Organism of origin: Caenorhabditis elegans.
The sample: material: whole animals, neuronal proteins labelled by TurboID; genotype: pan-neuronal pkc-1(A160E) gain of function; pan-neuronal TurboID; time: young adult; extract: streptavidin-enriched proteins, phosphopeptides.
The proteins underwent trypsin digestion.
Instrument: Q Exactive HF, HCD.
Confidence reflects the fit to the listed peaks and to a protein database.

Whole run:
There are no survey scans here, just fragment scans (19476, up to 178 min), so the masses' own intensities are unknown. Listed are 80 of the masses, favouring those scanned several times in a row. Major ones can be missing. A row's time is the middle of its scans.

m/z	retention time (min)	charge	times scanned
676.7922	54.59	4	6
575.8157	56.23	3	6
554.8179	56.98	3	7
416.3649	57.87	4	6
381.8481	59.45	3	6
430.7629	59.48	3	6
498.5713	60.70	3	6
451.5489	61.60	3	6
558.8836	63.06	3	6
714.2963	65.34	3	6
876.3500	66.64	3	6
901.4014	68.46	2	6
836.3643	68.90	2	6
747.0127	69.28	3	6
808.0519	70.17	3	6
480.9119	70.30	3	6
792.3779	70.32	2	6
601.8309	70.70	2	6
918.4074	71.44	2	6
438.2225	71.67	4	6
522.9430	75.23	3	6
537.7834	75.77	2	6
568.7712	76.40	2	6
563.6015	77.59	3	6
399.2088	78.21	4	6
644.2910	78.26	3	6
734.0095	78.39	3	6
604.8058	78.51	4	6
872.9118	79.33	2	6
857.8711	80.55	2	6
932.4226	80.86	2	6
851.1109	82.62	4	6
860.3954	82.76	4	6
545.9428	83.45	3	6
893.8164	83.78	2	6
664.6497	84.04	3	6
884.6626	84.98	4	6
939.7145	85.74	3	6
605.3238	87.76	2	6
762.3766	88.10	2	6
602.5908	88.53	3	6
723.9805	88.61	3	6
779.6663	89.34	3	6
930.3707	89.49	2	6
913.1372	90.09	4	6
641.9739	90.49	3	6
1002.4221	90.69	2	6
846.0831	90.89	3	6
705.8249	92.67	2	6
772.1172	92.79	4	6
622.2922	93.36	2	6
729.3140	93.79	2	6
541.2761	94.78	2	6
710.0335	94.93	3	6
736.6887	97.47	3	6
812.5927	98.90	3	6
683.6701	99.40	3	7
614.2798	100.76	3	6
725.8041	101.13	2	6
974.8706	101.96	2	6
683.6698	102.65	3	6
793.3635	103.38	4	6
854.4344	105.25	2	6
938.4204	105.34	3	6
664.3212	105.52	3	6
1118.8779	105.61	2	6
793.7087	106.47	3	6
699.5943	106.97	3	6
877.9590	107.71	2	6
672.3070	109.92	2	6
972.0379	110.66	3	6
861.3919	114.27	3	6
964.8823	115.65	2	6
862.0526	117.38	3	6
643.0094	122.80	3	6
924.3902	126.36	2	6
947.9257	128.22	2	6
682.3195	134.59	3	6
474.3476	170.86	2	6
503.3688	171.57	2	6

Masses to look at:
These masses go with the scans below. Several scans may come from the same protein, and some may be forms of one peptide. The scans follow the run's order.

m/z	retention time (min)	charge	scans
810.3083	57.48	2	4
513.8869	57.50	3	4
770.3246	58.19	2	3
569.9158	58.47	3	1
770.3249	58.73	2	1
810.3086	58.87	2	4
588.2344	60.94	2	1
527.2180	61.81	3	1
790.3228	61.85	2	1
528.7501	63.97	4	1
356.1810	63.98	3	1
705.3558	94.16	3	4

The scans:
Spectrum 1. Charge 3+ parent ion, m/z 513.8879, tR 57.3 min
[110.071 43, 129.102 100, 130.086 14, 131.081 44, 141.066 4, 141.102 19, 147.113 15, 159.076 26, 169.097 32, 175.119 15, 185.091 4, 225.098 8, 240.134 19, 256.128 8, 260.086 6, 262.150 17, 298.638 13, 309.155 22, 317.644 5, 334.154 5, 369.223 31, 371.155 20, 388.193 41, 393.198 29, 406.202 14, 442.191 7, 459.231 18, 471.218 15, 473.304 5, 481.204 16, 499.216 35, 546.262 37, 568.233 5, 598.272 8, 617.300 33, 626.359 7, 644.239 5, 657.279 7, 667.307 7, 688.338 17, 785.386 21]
Putative peptide: SAPASDGAPAASAGS[+79.9663]SR
Match probability: 0.85
Other contenders: SAPASDGAPAAS[+79.9663]AGSSR (0.10); SAPASDGAPAASAGSS[+79.9663]R (0.05)
These differ only in where the modification sits.
Source protein: Protein LSM14 homolog car-1 (car-1, Q9XW17)
Fragments explained for the leading candidate:
  131.08 a2
  141.07 b2-H2O
  141.10 internal-AP-CO
  159.08 b2
  169.10 internal-AP
  175.12 y1
  240.13 internal-APA
  256.13 b3
  260.09 internal-SDG
  262.15 y2
  309.16 b4-H2O
  371.16 internal-PASD
  388.19 y4-H3PO4
  393.20 y9-H3PO4²⁺
  442.19 y9²⁺
  459.23 y5-H3PO4
  499.22 internal-PASDGA
  546.26 y6-H3PO4
  568.23 b7-H2O
  617.30 y7-H3PO4
  644.24 y6
  657.28 b8
  688.34 y8-H3PO4
  785.39 y9-H3PO4

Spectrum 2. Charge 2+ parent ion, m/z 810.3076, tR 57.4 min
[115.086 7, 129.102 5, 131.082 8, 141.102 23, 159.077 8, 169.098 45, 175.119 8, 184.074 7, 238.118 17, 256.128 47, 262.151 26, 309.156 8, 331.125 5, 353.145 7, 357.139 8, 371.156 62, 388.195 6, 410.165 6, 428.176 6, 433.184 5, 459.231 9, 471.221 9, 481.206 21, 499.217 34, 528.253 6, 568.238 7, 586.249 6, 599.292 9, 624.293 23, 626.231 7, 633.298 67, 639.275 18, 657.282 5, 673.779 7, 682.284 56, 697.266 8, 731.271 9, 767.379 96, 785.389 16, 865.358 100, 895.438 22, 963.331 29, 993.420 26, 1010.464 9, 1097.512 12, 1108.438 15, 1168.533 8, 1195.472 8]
Relative to scan 1, this peptide measures about 79.96 Da heavier. Recurring here: that scan's b2, b3, b8, y1 and y2.
Putative peptide: SAPASDGAPAAS[+79.9663]AGS[+79.9663]SR
Match probability: 0.90
Other contenders: SAPASDGAPAAS[+79.9663]AGSS[+79.9663]R (0.05)
These differ only in where the modification sits.
Source protein: Protein LSM14 homolog car-1 (car-1, Q9XW17)
Fragments explained for the leading candidate:
  131.08 a2
  141.10 internal-AP-CO
  159.08 b2
  169.10 internal-AP
  175.12 y1
  238.12 b3-H2O
  256.13 b3
  262.15 y2
  309.16 b4-H2O
  331.13 internal-ASDG
  371.16 internal-PASD
  388.20 y4-H3PO4
  428.18 internal-PASDG
  433.18 y9-H3PO4²⁺
  459.23 y5-H3PO4
  499.22 internal-PASDGA
  568.24 b7-H2O
  586.25 b7
  626.23 y6-H3PO4
  639.28 b8-H2O
  657.28 b8
  682.28 y15-H3PO4²⁺
  697.27 y7-H3PO4
  731.27 y15²⁺
  865.36 y9-H3PO4
  963.33 y9
  993.42 y11-H3PO4
  1108.44 y12-H3PO4
  1195.47 y13-H3PO4

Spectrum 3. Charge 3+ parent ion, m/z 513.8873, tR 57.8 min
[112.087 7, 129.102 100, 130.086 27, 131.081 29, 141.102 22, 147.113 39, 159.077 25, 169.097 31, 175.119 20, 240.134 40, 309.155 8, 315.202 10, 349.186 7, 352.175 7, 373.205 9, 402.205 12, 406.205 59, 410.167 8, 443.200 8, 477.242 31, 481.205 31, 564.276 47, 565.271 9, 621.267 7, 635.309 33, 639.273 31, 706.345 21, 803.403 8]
Putative peptide: SAPAS[+79.9663]DGAPAASAGSSR
Match probability: 0.80
Other contenders: S[+79.9663]APASDGAPAASAGSSR (0.15)
These differ only in where the modification sits.
Source protein: Protein LSM14 homolog car-1 (car-1, Q9XW17)
Fragments explained for the leading candidate:
  112.09 imm(R-NH3)
  131.08 a2
  141.10 internal-AP-CO
  159.08 b2
  169.10 internal-AP
  175.12 y1
  240.13 internal-APA
  309.16 b4-H2O
  349.19 y3
  402.21 y9²⁺
  406.21 y4
  477.24 y5
  564.28 y6
  635.31 y7
  639.27 b8-H3PO4
  706.35 y8
  803.40 y9

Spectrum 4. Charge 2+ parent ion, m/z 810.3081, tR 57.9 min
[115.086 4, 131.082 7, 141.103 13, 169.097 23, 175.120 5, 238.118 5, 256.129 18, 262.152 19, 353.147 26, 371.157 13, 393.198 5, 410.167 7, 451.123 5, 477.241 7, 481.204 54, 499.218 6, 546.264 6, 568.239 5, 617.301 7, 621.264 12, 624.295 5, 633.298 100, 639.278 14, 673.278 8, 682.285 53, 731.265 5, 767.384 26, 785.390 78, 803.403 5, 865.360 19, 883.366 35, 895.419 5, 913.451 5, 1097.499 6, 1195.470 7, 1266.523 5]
The same precursor as scan 2. A modification may sit on another residue here, which would move the fragments between the two sites. Shared peaks include scan 2's b3, y1, y2 and y15²⁺.
Putative peptide: SAPAS[+79.9663]DGAPAAS[+79.9663]AGSSR
Match probability: 0.90
Other contenders: SAPAS[+79.9663]DGAPAASAGS[+79.9663]SR (0.10)
These differ only in where the modification sits.
Source protein: Protein LSM14 homolog car-1 (car-1, Q9XW17)
Fragments explained for the leading candidate:
  131.08 a2
  141.10 internal-AP-CO
  169.10 internal-AP
  175.12 y1
  238.12 b3-H2O
  256.13 b3
  262.15 y2
  393.20 y9-H3PO4²⁺
  451.12 internal-PAS[+79.9663]D
  477.24 y5
  546.26 y6-H3PO4
  568.24 b7-H3PO4
  617.30 y7-H3PO4
  639.28 b8-H3PO4
  682.29 y15-H3PO4²⁺
  731.27 y15²⁺
  785.39 y9-H3PO4
  865.36 y9-H2O
  883.37 y9
  913.45 y11-H3PO4
  1195.47 y13-H3PO4
  1266.52 y14-H3PO4

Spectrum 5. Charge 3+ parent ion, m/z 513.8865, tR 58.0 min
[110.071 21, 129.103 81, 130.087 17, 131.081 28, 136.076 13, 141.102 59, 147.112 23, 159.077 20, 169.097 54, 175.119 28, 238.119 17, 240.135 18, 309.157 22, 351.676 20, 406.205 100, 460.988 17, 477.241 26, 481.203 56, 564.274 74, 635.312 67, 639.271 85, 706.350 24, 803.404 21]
Relative to scan 4, this peptide measures about 79.96 Da lighter. Recurring here: that scan's y1 and y5. Shifted by that mass: that scan's y9 to 803.40.
Putative peptide: SAPAS[+79.9663]DGAPAASAGSSR
Match probability: 0.50
Other contenders: S[+79.9663]APASDGAPAASAGSSR (0.45)
These differ only in where the modification sits.
Source protein: Protein LSM14 homolog car-1 (car-1, Q9XW17)
Fragments explained for the leading candidate:
  131.08 a2
  141.10 internal-AP-CO
  159.08 b2
  169.10 internal-AP
  175.12 y1
  238.12 b3-H2O
  240.14 internal-APA
  309.16 b4-H2O
  406.21 y4
  477.24 y5
  564.27 y6
  635.31 y7
  639.27 b8-H3PO4
  706.35 y8
  803.40 y9

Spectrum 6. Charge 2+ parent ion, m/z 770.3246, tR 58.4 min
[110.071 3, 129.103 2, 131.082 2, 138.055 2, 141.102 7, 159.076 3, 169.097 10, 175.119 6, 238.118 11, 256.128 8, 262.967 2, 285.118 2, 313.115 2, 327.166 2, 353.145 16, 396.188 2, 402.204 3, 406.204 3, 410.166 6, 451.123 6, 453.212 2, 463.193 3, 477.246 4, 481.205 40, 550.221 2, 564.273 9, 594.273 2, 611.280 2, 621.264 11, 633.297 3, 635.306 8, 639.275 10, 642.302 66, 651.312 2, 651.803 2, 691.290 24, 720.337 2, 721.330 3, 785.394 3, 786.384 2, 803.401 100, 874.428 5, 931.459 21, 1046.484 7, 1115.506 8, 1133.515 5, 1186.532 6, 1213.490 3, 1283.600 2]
The same neutral mass as scan 1, in a different charge state. A modification may sit on another residue here, which would move the fragments between the two sites. The peaks in common include scan 1's b2, b3 and y1.
Putative peptide: SAPAS[+79.9663]DGAPAASAGSSR
Match probability: 0.99
Source protein: Protein LSM14 homolog car-1 (car-1, Q9XW17)
Peaks accounted for:
  131.08 a2
  141.10 internal-AP-CO
  159.08 b2
  169.10 internal-AP
  175.12 y1
  238.12 b3-H2O
  256.13 b3
  327.17 b4
  396.19 b5-H3PO4
  402.20 y9²⁺
  406.20 y4
  451.12 internal-PAS[+79.9663]D
  477.25 y5
  564.27 y6
  635.31 y7
  639.28 b8-H3PO4
  642.30 y15-H3PO4²⁺
  691.29 y15²⁺
  721.33 parent-H3PO4²⁺
  785.39 y9-H2O
  803.40 y9
  931.46 y11
  1046.48 y12
  1115.51 y13-H3PO4
  1213.49 y13
  1283.60 y15-H3PO4

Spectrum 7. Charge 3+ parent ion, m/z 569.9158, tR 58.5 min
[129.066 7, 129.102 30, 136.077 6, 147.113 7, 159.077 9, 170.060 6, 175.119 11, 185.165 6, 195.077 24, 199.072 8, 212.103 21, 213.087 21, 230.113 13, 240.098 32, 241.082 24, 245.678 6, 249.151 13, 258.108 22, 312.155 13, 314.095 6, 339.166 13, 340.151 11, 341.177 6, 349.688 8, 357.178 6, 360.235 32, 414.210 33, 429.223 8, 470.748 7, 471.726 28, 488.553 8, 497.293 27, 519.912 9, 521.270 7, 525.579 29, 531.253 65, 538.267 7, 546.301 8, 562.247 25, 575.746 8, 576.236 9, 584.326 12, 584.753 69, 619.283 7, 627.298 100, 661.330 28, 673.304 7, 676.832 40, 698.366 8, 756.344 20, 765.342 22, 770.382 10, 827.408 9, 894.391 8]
Putative peptide: QEVLS[+79.9663]EDENSHGRK
Match probability: 0.99
Source protein: CBF1-interacting co-repressor CIR N-terminal domain-containing protein (cir-1, G5EBE3)
Peaks accounted for:
  129.10 y1-H2O
  147.11 y1
  230.11 a2
  240.10 b2-H2O
  241.08 b2-NH3
  249.15 y4²⁺
  258.11 b2
  339.17 b3-H2O
  340.15 b3-NH3
  341.18 y6-NH3²⁺
  349.69 y6²⁺
  357.18 b3
  360.24 y3
  414.21 y7²⁺
  471.73 y8²⁺
  497.29 y4
  584.33 y5
  627.30 y11-H3PO4²⁺
  676.83 y12-H3PO4²⁺
  698.37 y6
  827.41 y7

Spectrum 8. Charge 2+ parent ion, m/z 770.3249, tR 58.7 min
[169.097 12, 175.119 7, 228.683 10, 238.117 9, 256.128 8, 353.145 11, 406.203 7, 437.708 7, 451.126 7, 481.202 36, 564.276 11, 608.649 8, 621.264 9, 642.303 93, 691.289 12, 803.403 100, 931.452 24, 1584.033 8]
Same precursor as scan 6 and at about the same time. Shared peaks include that scan's b3, y1, y4, y6, y9, y11 and y15²⁺.
Putative peptide: SAPAS[+79.9663]DGAPAASAGSSR
Match probability: 0.90
Source protein: Protein LSM14 homolog car-1 (car-1, Q9XW17)
Peaks accounted for:
  169.10 internal-AP
  175.12 y1
  238.12 b3-H2O
  256.13 b3
  406.20 y4
  564.28 y6
  642.30 y15-H3PO4²⁺
  691.29 y15²⁺
  803.40 y9
  931.45 y11

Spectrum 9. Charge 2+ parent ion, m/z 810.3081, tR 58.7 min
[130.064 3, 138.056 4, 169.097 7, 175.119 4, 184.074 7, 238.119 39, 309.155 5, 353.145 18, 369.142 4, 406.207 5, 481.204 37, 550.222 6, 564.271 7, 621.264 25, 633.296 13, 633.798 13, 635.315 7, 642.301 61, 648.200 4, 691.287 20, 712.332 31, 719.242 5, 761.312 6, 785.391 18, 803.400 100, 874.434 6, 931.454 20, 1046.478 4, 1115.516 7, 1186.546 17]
Against scan 8, the neutral mass is about 79.97 Da heavier. Recurring here: that scan's y1, y4, y6, y9, y11 and y15²⁺.
Putative peptide: S[+79.9663]APAS[+79.9663]DGAPAASAGSSR
Match probability: 0.99
Source protein: Protein LSM14 homolog car-1 (car-1, Q9XW17)
Peaks accounted for:
  169.10 internal-AP
  175.12 y1
  238.12 b3-H3PO4
  309.16 b4-H3PO4
  406.21 y4
  564.27 y6
  635.32 y7
  642.30 y15-H3PO4²⁺
  648.20 b7-H3PO4
  691.29 y15²⁺
  719.24 b8-H3PO4
  761.31 parent-H3PO4²⁺
  785.39 y9-H2O
  803.40 y9
  874.43 y10
  931.45 y11
  1046.48 y12
  1115.52 y13-H3PO4
  1186.55 y14-H3PO4

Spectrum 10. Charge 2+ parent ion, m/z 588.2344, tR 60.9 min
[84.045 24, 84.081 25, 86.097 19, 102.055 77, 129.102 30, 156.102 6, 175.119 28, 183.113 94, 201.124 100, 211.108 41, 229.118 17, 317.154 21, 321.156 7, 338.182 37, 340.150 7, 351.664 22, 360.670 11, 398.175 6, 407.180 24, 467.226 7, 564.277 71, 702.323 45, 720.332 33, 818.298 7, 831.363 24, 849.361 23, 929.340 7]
Putative peptide: EVESS[+79.9663]PEYR
Match probability: 0.95
Source protein: CBF1-interacting co-repressor CIR N-terminal domain-containing protein (cir-1, G5EBE3)
Peaks accounted for:
  84.05 imm(E-H2O)
  102.06 a1
  175.12 y1
  201.12 a2
  211.11 b2-H2O
  229.12 b2
  317.15 y5-H3PO4²⁺
  321.16 y2-NH3
  338.18 y2
  340.15 b3-H2O
  360.67 y6-H3PO4²⁺
  467.23 y3
  564.28 y4
  720.33 y6-H3PO4
  929.34 y7-H2O

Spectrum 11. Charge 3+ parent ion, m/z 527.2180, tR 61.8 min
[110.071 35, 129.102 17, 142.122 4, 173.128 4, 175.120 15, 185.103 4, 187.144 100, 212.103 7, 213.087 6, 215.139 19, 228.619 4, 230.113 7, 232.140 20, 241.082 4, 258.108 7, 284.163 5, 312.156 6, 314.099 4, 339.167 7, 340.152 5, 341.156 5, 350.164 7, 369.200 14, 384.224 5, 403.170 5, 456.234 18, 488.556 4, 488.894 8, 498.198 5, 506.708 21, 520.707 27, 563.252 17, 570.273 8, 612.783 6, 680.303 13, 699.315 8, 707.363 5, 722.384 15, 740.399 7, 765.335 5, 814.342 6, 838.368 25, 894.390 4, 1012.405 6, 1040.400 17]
Against scan 7, this peptide measures about 128.09 Da lighter. Shared peaks include scan 7's b2. Moved by the same mass, divided by the ion's charge: scan 7's y3 to 232.14 (y2 here), y4 to 369.20 (y3 here), y4²⁺ to 185.10 (y3²⁺ here), y5 to 456.23 (y4 here), y6 to 570.27 (y5 here).
Putative peptide: QEVLS[+79.9663]EDENSHGR
Match probability: 0.99
Source protein: CBF1-interacting co-repressor CIR N-terminal domain-containing protein (cir-1, G5EBE3)
Peaks accounted for:
  110.07 imm(H)
  175.12 y1
  185.10 y3²⁺
  228.62 y4²⁺
  230.11 a2
  232.14 y2
  241.08 b2-NH3
  258.11 b2
  339.17 b3-H2O
  340.15 b3-NH3
  341.16 y6-H2O²⁺
  350.16 y6²⁺
  369.20 y3
  456.23 y4
  506.71 y9-H3PO4²⁺
  563.25 y10-H3PO4²⁺
  570.27 y5
  612.78 y11-H3PO4²⁺
  699.32 y6
  814.34 y7
  1012.41 y9-H3PO4

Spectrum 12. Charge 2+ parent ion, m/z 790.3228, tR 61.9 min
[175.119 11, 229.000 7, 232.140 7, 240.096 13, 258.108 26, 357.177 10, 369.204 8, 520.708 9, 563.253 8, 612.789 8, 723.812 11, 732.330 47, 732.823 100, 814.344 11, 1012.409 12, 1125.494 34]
Same neutral mass as scan 11, at another charge and at about the same time. The peaks in common include that scan's b2, y1, y2, y3 and y7.
Putative peptide: QEVLS[+79.9663]EDENSHGR
Match probability: 0.95
Source protein: CBF1-interacting co-repressor CIR N-terminal domain-containing protein (cir-1, G5EBE3)
Peaks accounted for:
  175.12 y1
  232.14 y2
  240.10 b2-H2O
  258.11 b2
  357.18 b3
  369.20 y3
  563.25 y10-H3PO4²⁺
  612.79 y11-H3PO4²⁺
  814.34 y7
  1012.41 y9-H3PO4
  1125.49 y10-H3PO4

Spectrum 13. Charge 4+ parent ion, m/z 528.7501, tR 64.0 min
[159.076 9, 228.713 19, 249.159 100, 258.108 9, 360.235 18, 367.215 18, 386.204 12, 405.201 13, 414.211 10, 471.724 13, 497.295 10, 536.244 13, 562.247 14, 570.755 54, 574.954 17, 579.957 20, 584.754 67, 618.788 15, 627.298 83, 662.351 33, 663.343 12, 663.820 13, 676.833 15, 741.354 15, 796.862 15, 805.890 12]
Compared with scan 7, this peptide measures about 404.25 Da heavier. Shared peaks include scan 7's y3, y4, y7²⁺ and y8²⁺. Shifted by that mass: scan 7's b2 to 662.35 (b5 here).
Putative peptide: YIKQEVLS[+79.9663]EDENSHGRK
Match probability: 0.98
Source protein: CBF1-interacting co-repressor CIR N-terminal domain-containing protein (cir-1, G5EBE3)
Peaks accounted for:
  249.16 a2
  258.11 internal-QE
  360.24 y3
  386.20 internal-KQE
  405.20 y7-H2O²⁺
  414.21 y7²⁺
  471.72 y8²⁺
  497.30 y4
  536.24 y9²⁺
  570.76 y10-H3PO4²⁺
  627.30 y11-H3PO4²⁺
  662.35 b5
  676.83 y12-H3PO4²⁺
  741.35 y13-H3PO4²⁺

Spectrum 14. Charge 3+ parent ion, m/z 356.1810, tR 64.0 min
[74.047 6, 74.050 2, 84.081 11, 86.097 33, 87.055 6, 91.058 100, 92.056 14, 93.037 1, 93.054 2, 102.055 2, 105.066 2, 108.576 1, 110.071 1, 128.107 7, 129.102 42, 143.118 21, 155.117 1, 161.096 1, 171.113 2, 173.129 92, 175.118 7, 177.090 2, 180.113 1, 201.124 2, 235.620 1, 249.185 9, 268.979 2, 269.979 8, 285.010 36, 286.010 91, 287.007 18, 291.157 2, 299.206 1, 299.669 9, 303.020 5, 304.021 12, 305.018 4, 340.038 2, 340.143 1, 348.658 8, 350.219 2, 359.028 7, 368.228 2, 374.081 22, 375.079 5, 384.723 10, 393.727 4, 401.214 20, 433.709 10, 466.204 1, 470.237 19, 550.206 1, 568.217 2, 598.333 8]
Putative peptide: SIGLKS[+79.9663]PER
Match probability: 0.99
Source protein: CBF1-interacting co-repressor CIR N-terminal domain-containing protein (cir-1, G5EBE3)
Peaks accounted for:
  84.08 imm(K-NH3)
  86.10 imm(L/I)
  102.06 imm(E)
  173.13 a2
  175.12 y1
  201.12 b2
  235.62 y4-H3PO4²⁺
  299.21 internal-GLK
  299.67 y5-H3PO4²⁺
  340.14 y5-NH3²⁺
  348.66 y5²⁺
  384.72 y7-H3PO4²⁺
  401.21 y3
  433.71 y7²⁺
  466.20 internal-GLKS[+79.9663]
  470.24 y4-H3PO4
  550.21 y4-H2O
  568.22 y4
  598.33 y5-H3PO4

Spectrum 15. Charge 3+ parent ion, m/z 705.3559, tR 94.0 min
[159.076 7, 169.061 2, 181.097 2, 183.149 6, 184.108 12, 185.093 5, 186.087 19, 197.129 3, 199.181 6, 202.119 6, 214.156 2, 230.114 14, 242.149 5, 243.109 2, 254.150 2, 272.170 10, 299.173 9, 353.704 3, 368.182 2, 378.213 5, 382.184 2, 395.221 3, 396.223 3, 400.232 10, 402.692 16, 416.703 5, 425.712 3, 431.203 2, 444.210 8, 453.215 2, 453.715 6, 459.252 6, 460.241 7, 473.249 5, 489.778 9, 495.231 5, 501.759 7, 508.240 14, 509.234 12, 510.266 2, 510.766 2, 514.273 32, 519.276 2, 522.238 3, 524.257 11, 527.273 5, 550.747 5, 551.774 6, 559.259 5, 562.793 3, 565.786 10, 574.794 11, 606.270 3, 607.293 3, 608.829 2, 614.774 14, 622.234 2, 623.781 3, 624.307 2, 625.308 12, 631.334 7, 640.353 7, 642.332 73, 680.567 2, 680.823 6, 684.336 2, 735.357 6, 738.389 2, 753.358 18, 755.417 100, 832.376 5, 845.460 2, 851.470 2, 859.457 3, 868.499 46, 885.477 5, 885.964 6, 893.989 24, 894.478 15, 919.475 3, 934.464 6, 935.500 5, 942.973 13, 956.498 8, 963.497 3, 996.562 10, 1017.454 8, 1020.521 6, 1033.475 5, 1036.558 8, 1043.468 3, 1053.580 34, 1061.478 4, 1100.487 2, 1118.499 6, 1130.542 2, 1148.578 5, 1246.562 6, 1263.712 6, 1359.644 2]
Putative peptide: AGTPSRNS[+79.9663]PLGQIIQNQRP
Match probability: 0.98
Source protein: Protein LSM14 homolog car-1 (car-1, Q9XW17)
Peaks accounted for:
  159.08 internal-GT
  185.09 internal-PS
  186.09 internal-GQ
  202.12 a3
  214.16 internal-QI-CO
  230.11 b3
  242.15 internal-QI
  243.11 internal-QN
  272.17 y2
  299.17 internal-LGQ
  378.21 y6²⁺
  396.22 internal-PLGQ
  400.23 y3
  425.71 b9-H3PO4²⁺
  510.77 b11-H3PO4²⁺
  514.27 y4
  522.24 b10-H2O²⁺
  550.75 b11-H2O²⁺
  574.79 b12-H3PO4²⁺
  614.77 b12-H2O²⁺
  622.23 internal-PSRNS[+79.9663]
  623.78 b12²⁺
  625.31 y5-NH3
  631.33 b13-H3PO4²⁺
  642.33 y5
  684.34 b7
  738.39 y6-NH3
  753.36 b8-H3PO4
  755.42 y6
  845.46 y15-H3PO4²⁺
  851.47 y7-NH3
  868.50 y7
  893.99 y16-H3PO4²⁺
  934.46 y16-NH3²⁺
  942.97 y16²⁺
  963.50 b10-H3PO4
  996.56 y8
  1020.52 b11-H3PO4
  1036.56 y9-NH3
  1043.47 b10-H2O
  1053.58 y9
  1061.48 b10
  1100.49 b11-H2O
  1118.50 b11
  1148.58 b12-H3PO4
  1246.56 b12
  1263.71 y11
  1359.64 b13

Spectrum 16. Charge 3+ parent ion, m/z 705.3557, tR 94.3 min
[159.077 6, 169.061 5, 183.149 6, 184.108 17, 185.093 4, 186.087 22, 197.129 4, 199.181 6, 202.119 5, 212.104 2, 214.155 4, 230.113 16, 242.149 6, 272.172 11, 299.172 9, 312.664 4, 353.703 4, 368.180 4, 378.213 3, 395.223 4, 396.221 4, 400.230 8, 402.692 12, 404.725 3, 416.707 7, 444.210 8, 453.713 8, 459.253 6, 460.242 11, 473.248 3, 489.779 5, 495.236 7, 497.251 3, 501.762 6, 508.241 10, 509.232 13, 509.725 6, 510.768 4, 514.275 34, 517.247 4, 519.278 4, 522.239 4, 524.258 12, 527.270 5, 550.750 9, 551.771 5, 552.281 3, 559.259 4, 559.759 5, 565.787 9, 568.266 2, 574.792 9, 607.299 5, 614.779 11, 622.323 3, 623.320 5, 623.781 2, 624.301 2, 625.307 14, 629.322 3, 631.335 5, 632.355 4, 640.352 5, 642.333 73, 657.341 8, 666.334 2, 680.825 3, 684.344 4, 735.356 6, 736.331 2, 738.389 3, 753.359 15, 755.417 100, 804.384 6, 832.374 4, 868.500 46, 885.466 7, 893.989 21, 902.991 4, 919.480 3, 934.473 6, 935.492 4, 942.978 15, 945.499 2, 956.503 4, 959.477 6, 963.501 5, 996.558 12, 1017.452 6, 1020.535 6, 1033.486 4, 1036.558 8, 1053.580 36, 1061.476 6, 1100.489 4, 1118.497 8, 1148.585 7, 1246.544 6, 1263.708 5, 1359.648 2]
The same precursor as scan 15 and at about the same time. The peaks in common include that scan's y5, y6, y6²⁺, y7, y8, y9, y11 and y16²⁺.
Putative peptide: AGTPSRNS[+79.9663]PLGQIIQNQRP
Match probability: 0.98
Source protein: Protein LSM14 homolog car-1 (car-1, Q9XW17)
Peaks accounted for:
  159.08 internal-GT
  185.09 internal-PS
  186.09 internal-GQ
  202.12 a3
  212.10 b3-H2O
  214.16 internal-QI-CO
  230.11 b3
  242.15 internal-QI
  272.17 y2
  299.17 internal-LGQ
  378.21 y6²⁺
  396.22 internal-PLGQ
  400.23 y3
  497.25 y4-NH3
  510.77 b11-H3PO4²⁺
  514.28 y4
  522.24 b10-H2O²⁺
  527.27 internal-QNQR
  550.75 b11-H2O²⁺
  559.76 b11²⁺
  574.79 b12-H3PO4²⁺
  614.78 b12-H2O²⁺
  623.78 b12²⁺
  625.31 y5-NH3
  631.34 b13-H3PO4²⁺
  632.36 y11²⁺
  642.33 y5
  666.33 b7-H2O
  684.34 b7
  738.39 y6-NH3
  753.36 b8-H3PO4
  755.42 y6
  868.50 y7
  893.99 y16-H3PO4²⁺
  934.47 y16-NH3²⁺
  942.98 y16²⁺
  963.50 b10-H3PO4
  996.56 y8
  1033.49 a10
  1036.56 y9-NH3
  1053.58 y9
  1061.48 b10
  1100.49 b11-H2O
  1118.50 b11
  1148.59 b12-H3PO4
  1246.54 b12
  1263.71 y11
  1359.65 b13

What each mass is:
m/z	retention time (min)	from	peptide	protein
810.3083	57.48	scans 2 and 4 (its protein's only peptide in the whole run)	SAPASDGAPAAS[+79.9663]AGS[+79.9663]SR (site uncertain)	car-1 (rests on one peptide)
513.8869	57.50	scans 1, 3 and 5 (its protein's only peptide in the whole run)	SAPASDGAPAASAGS[+79.9663]SR (site uncertain)	car-1 (rests on one peptide)
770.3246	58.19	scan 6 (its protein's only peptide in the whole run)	SAPAS[+79.9663]DGAPAASAGSSR	car-1 (rests on one peptide)
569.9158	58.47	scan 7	QEVLS[+79.9663]EDENSHGRK	cir-1
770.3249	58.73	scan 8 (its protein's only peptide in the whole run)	SAPAS[+79.9663]DGAPAASAGSSR	car-1 (rests on one peptide)
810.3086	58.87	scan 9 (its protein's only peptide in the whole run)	S[+79.9663]APAS[+79.9663]DGAPAASAGSSR	car-1 (rests on one peptide)
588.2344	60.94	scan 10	EVESS[+79.9663]PEYR	cir-1
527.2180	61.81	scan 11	QEVLS[+79.9663]EDENSHGR	cir-1
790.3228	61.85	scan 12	QEVLS[+79.9663]EDENSHGR	cir-1
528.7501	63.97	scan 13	YIKQEVLS[+79.9663]EDENSHGRK	cir-1
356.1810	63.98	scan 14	SIGLKS[+79.9663]PER	cir-1
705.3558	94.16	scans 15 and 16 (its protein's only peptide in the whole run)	AGTPSRNS[+79.9663]PLGQIIQNQRP	car-1 (rests on one peptide)

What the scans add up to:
- Scans 1, 2, 3, 4, 5, 6, 8, 9, 15 and 16: 2 peptides of Protein LSM14 homolog car-1 (car-1, Q9XW17). These scans cover residues 103-138 of its 340 residues.
- Scans 7, 10, 11, 12, 13 and 14: 5 peptides of CBF1-interacting co-repressor CIR N-terminal domain-containing protein (cir-1, G5EBE3). These scans cover residues 329-337, 340-356 and 392-400 of its 560 residues.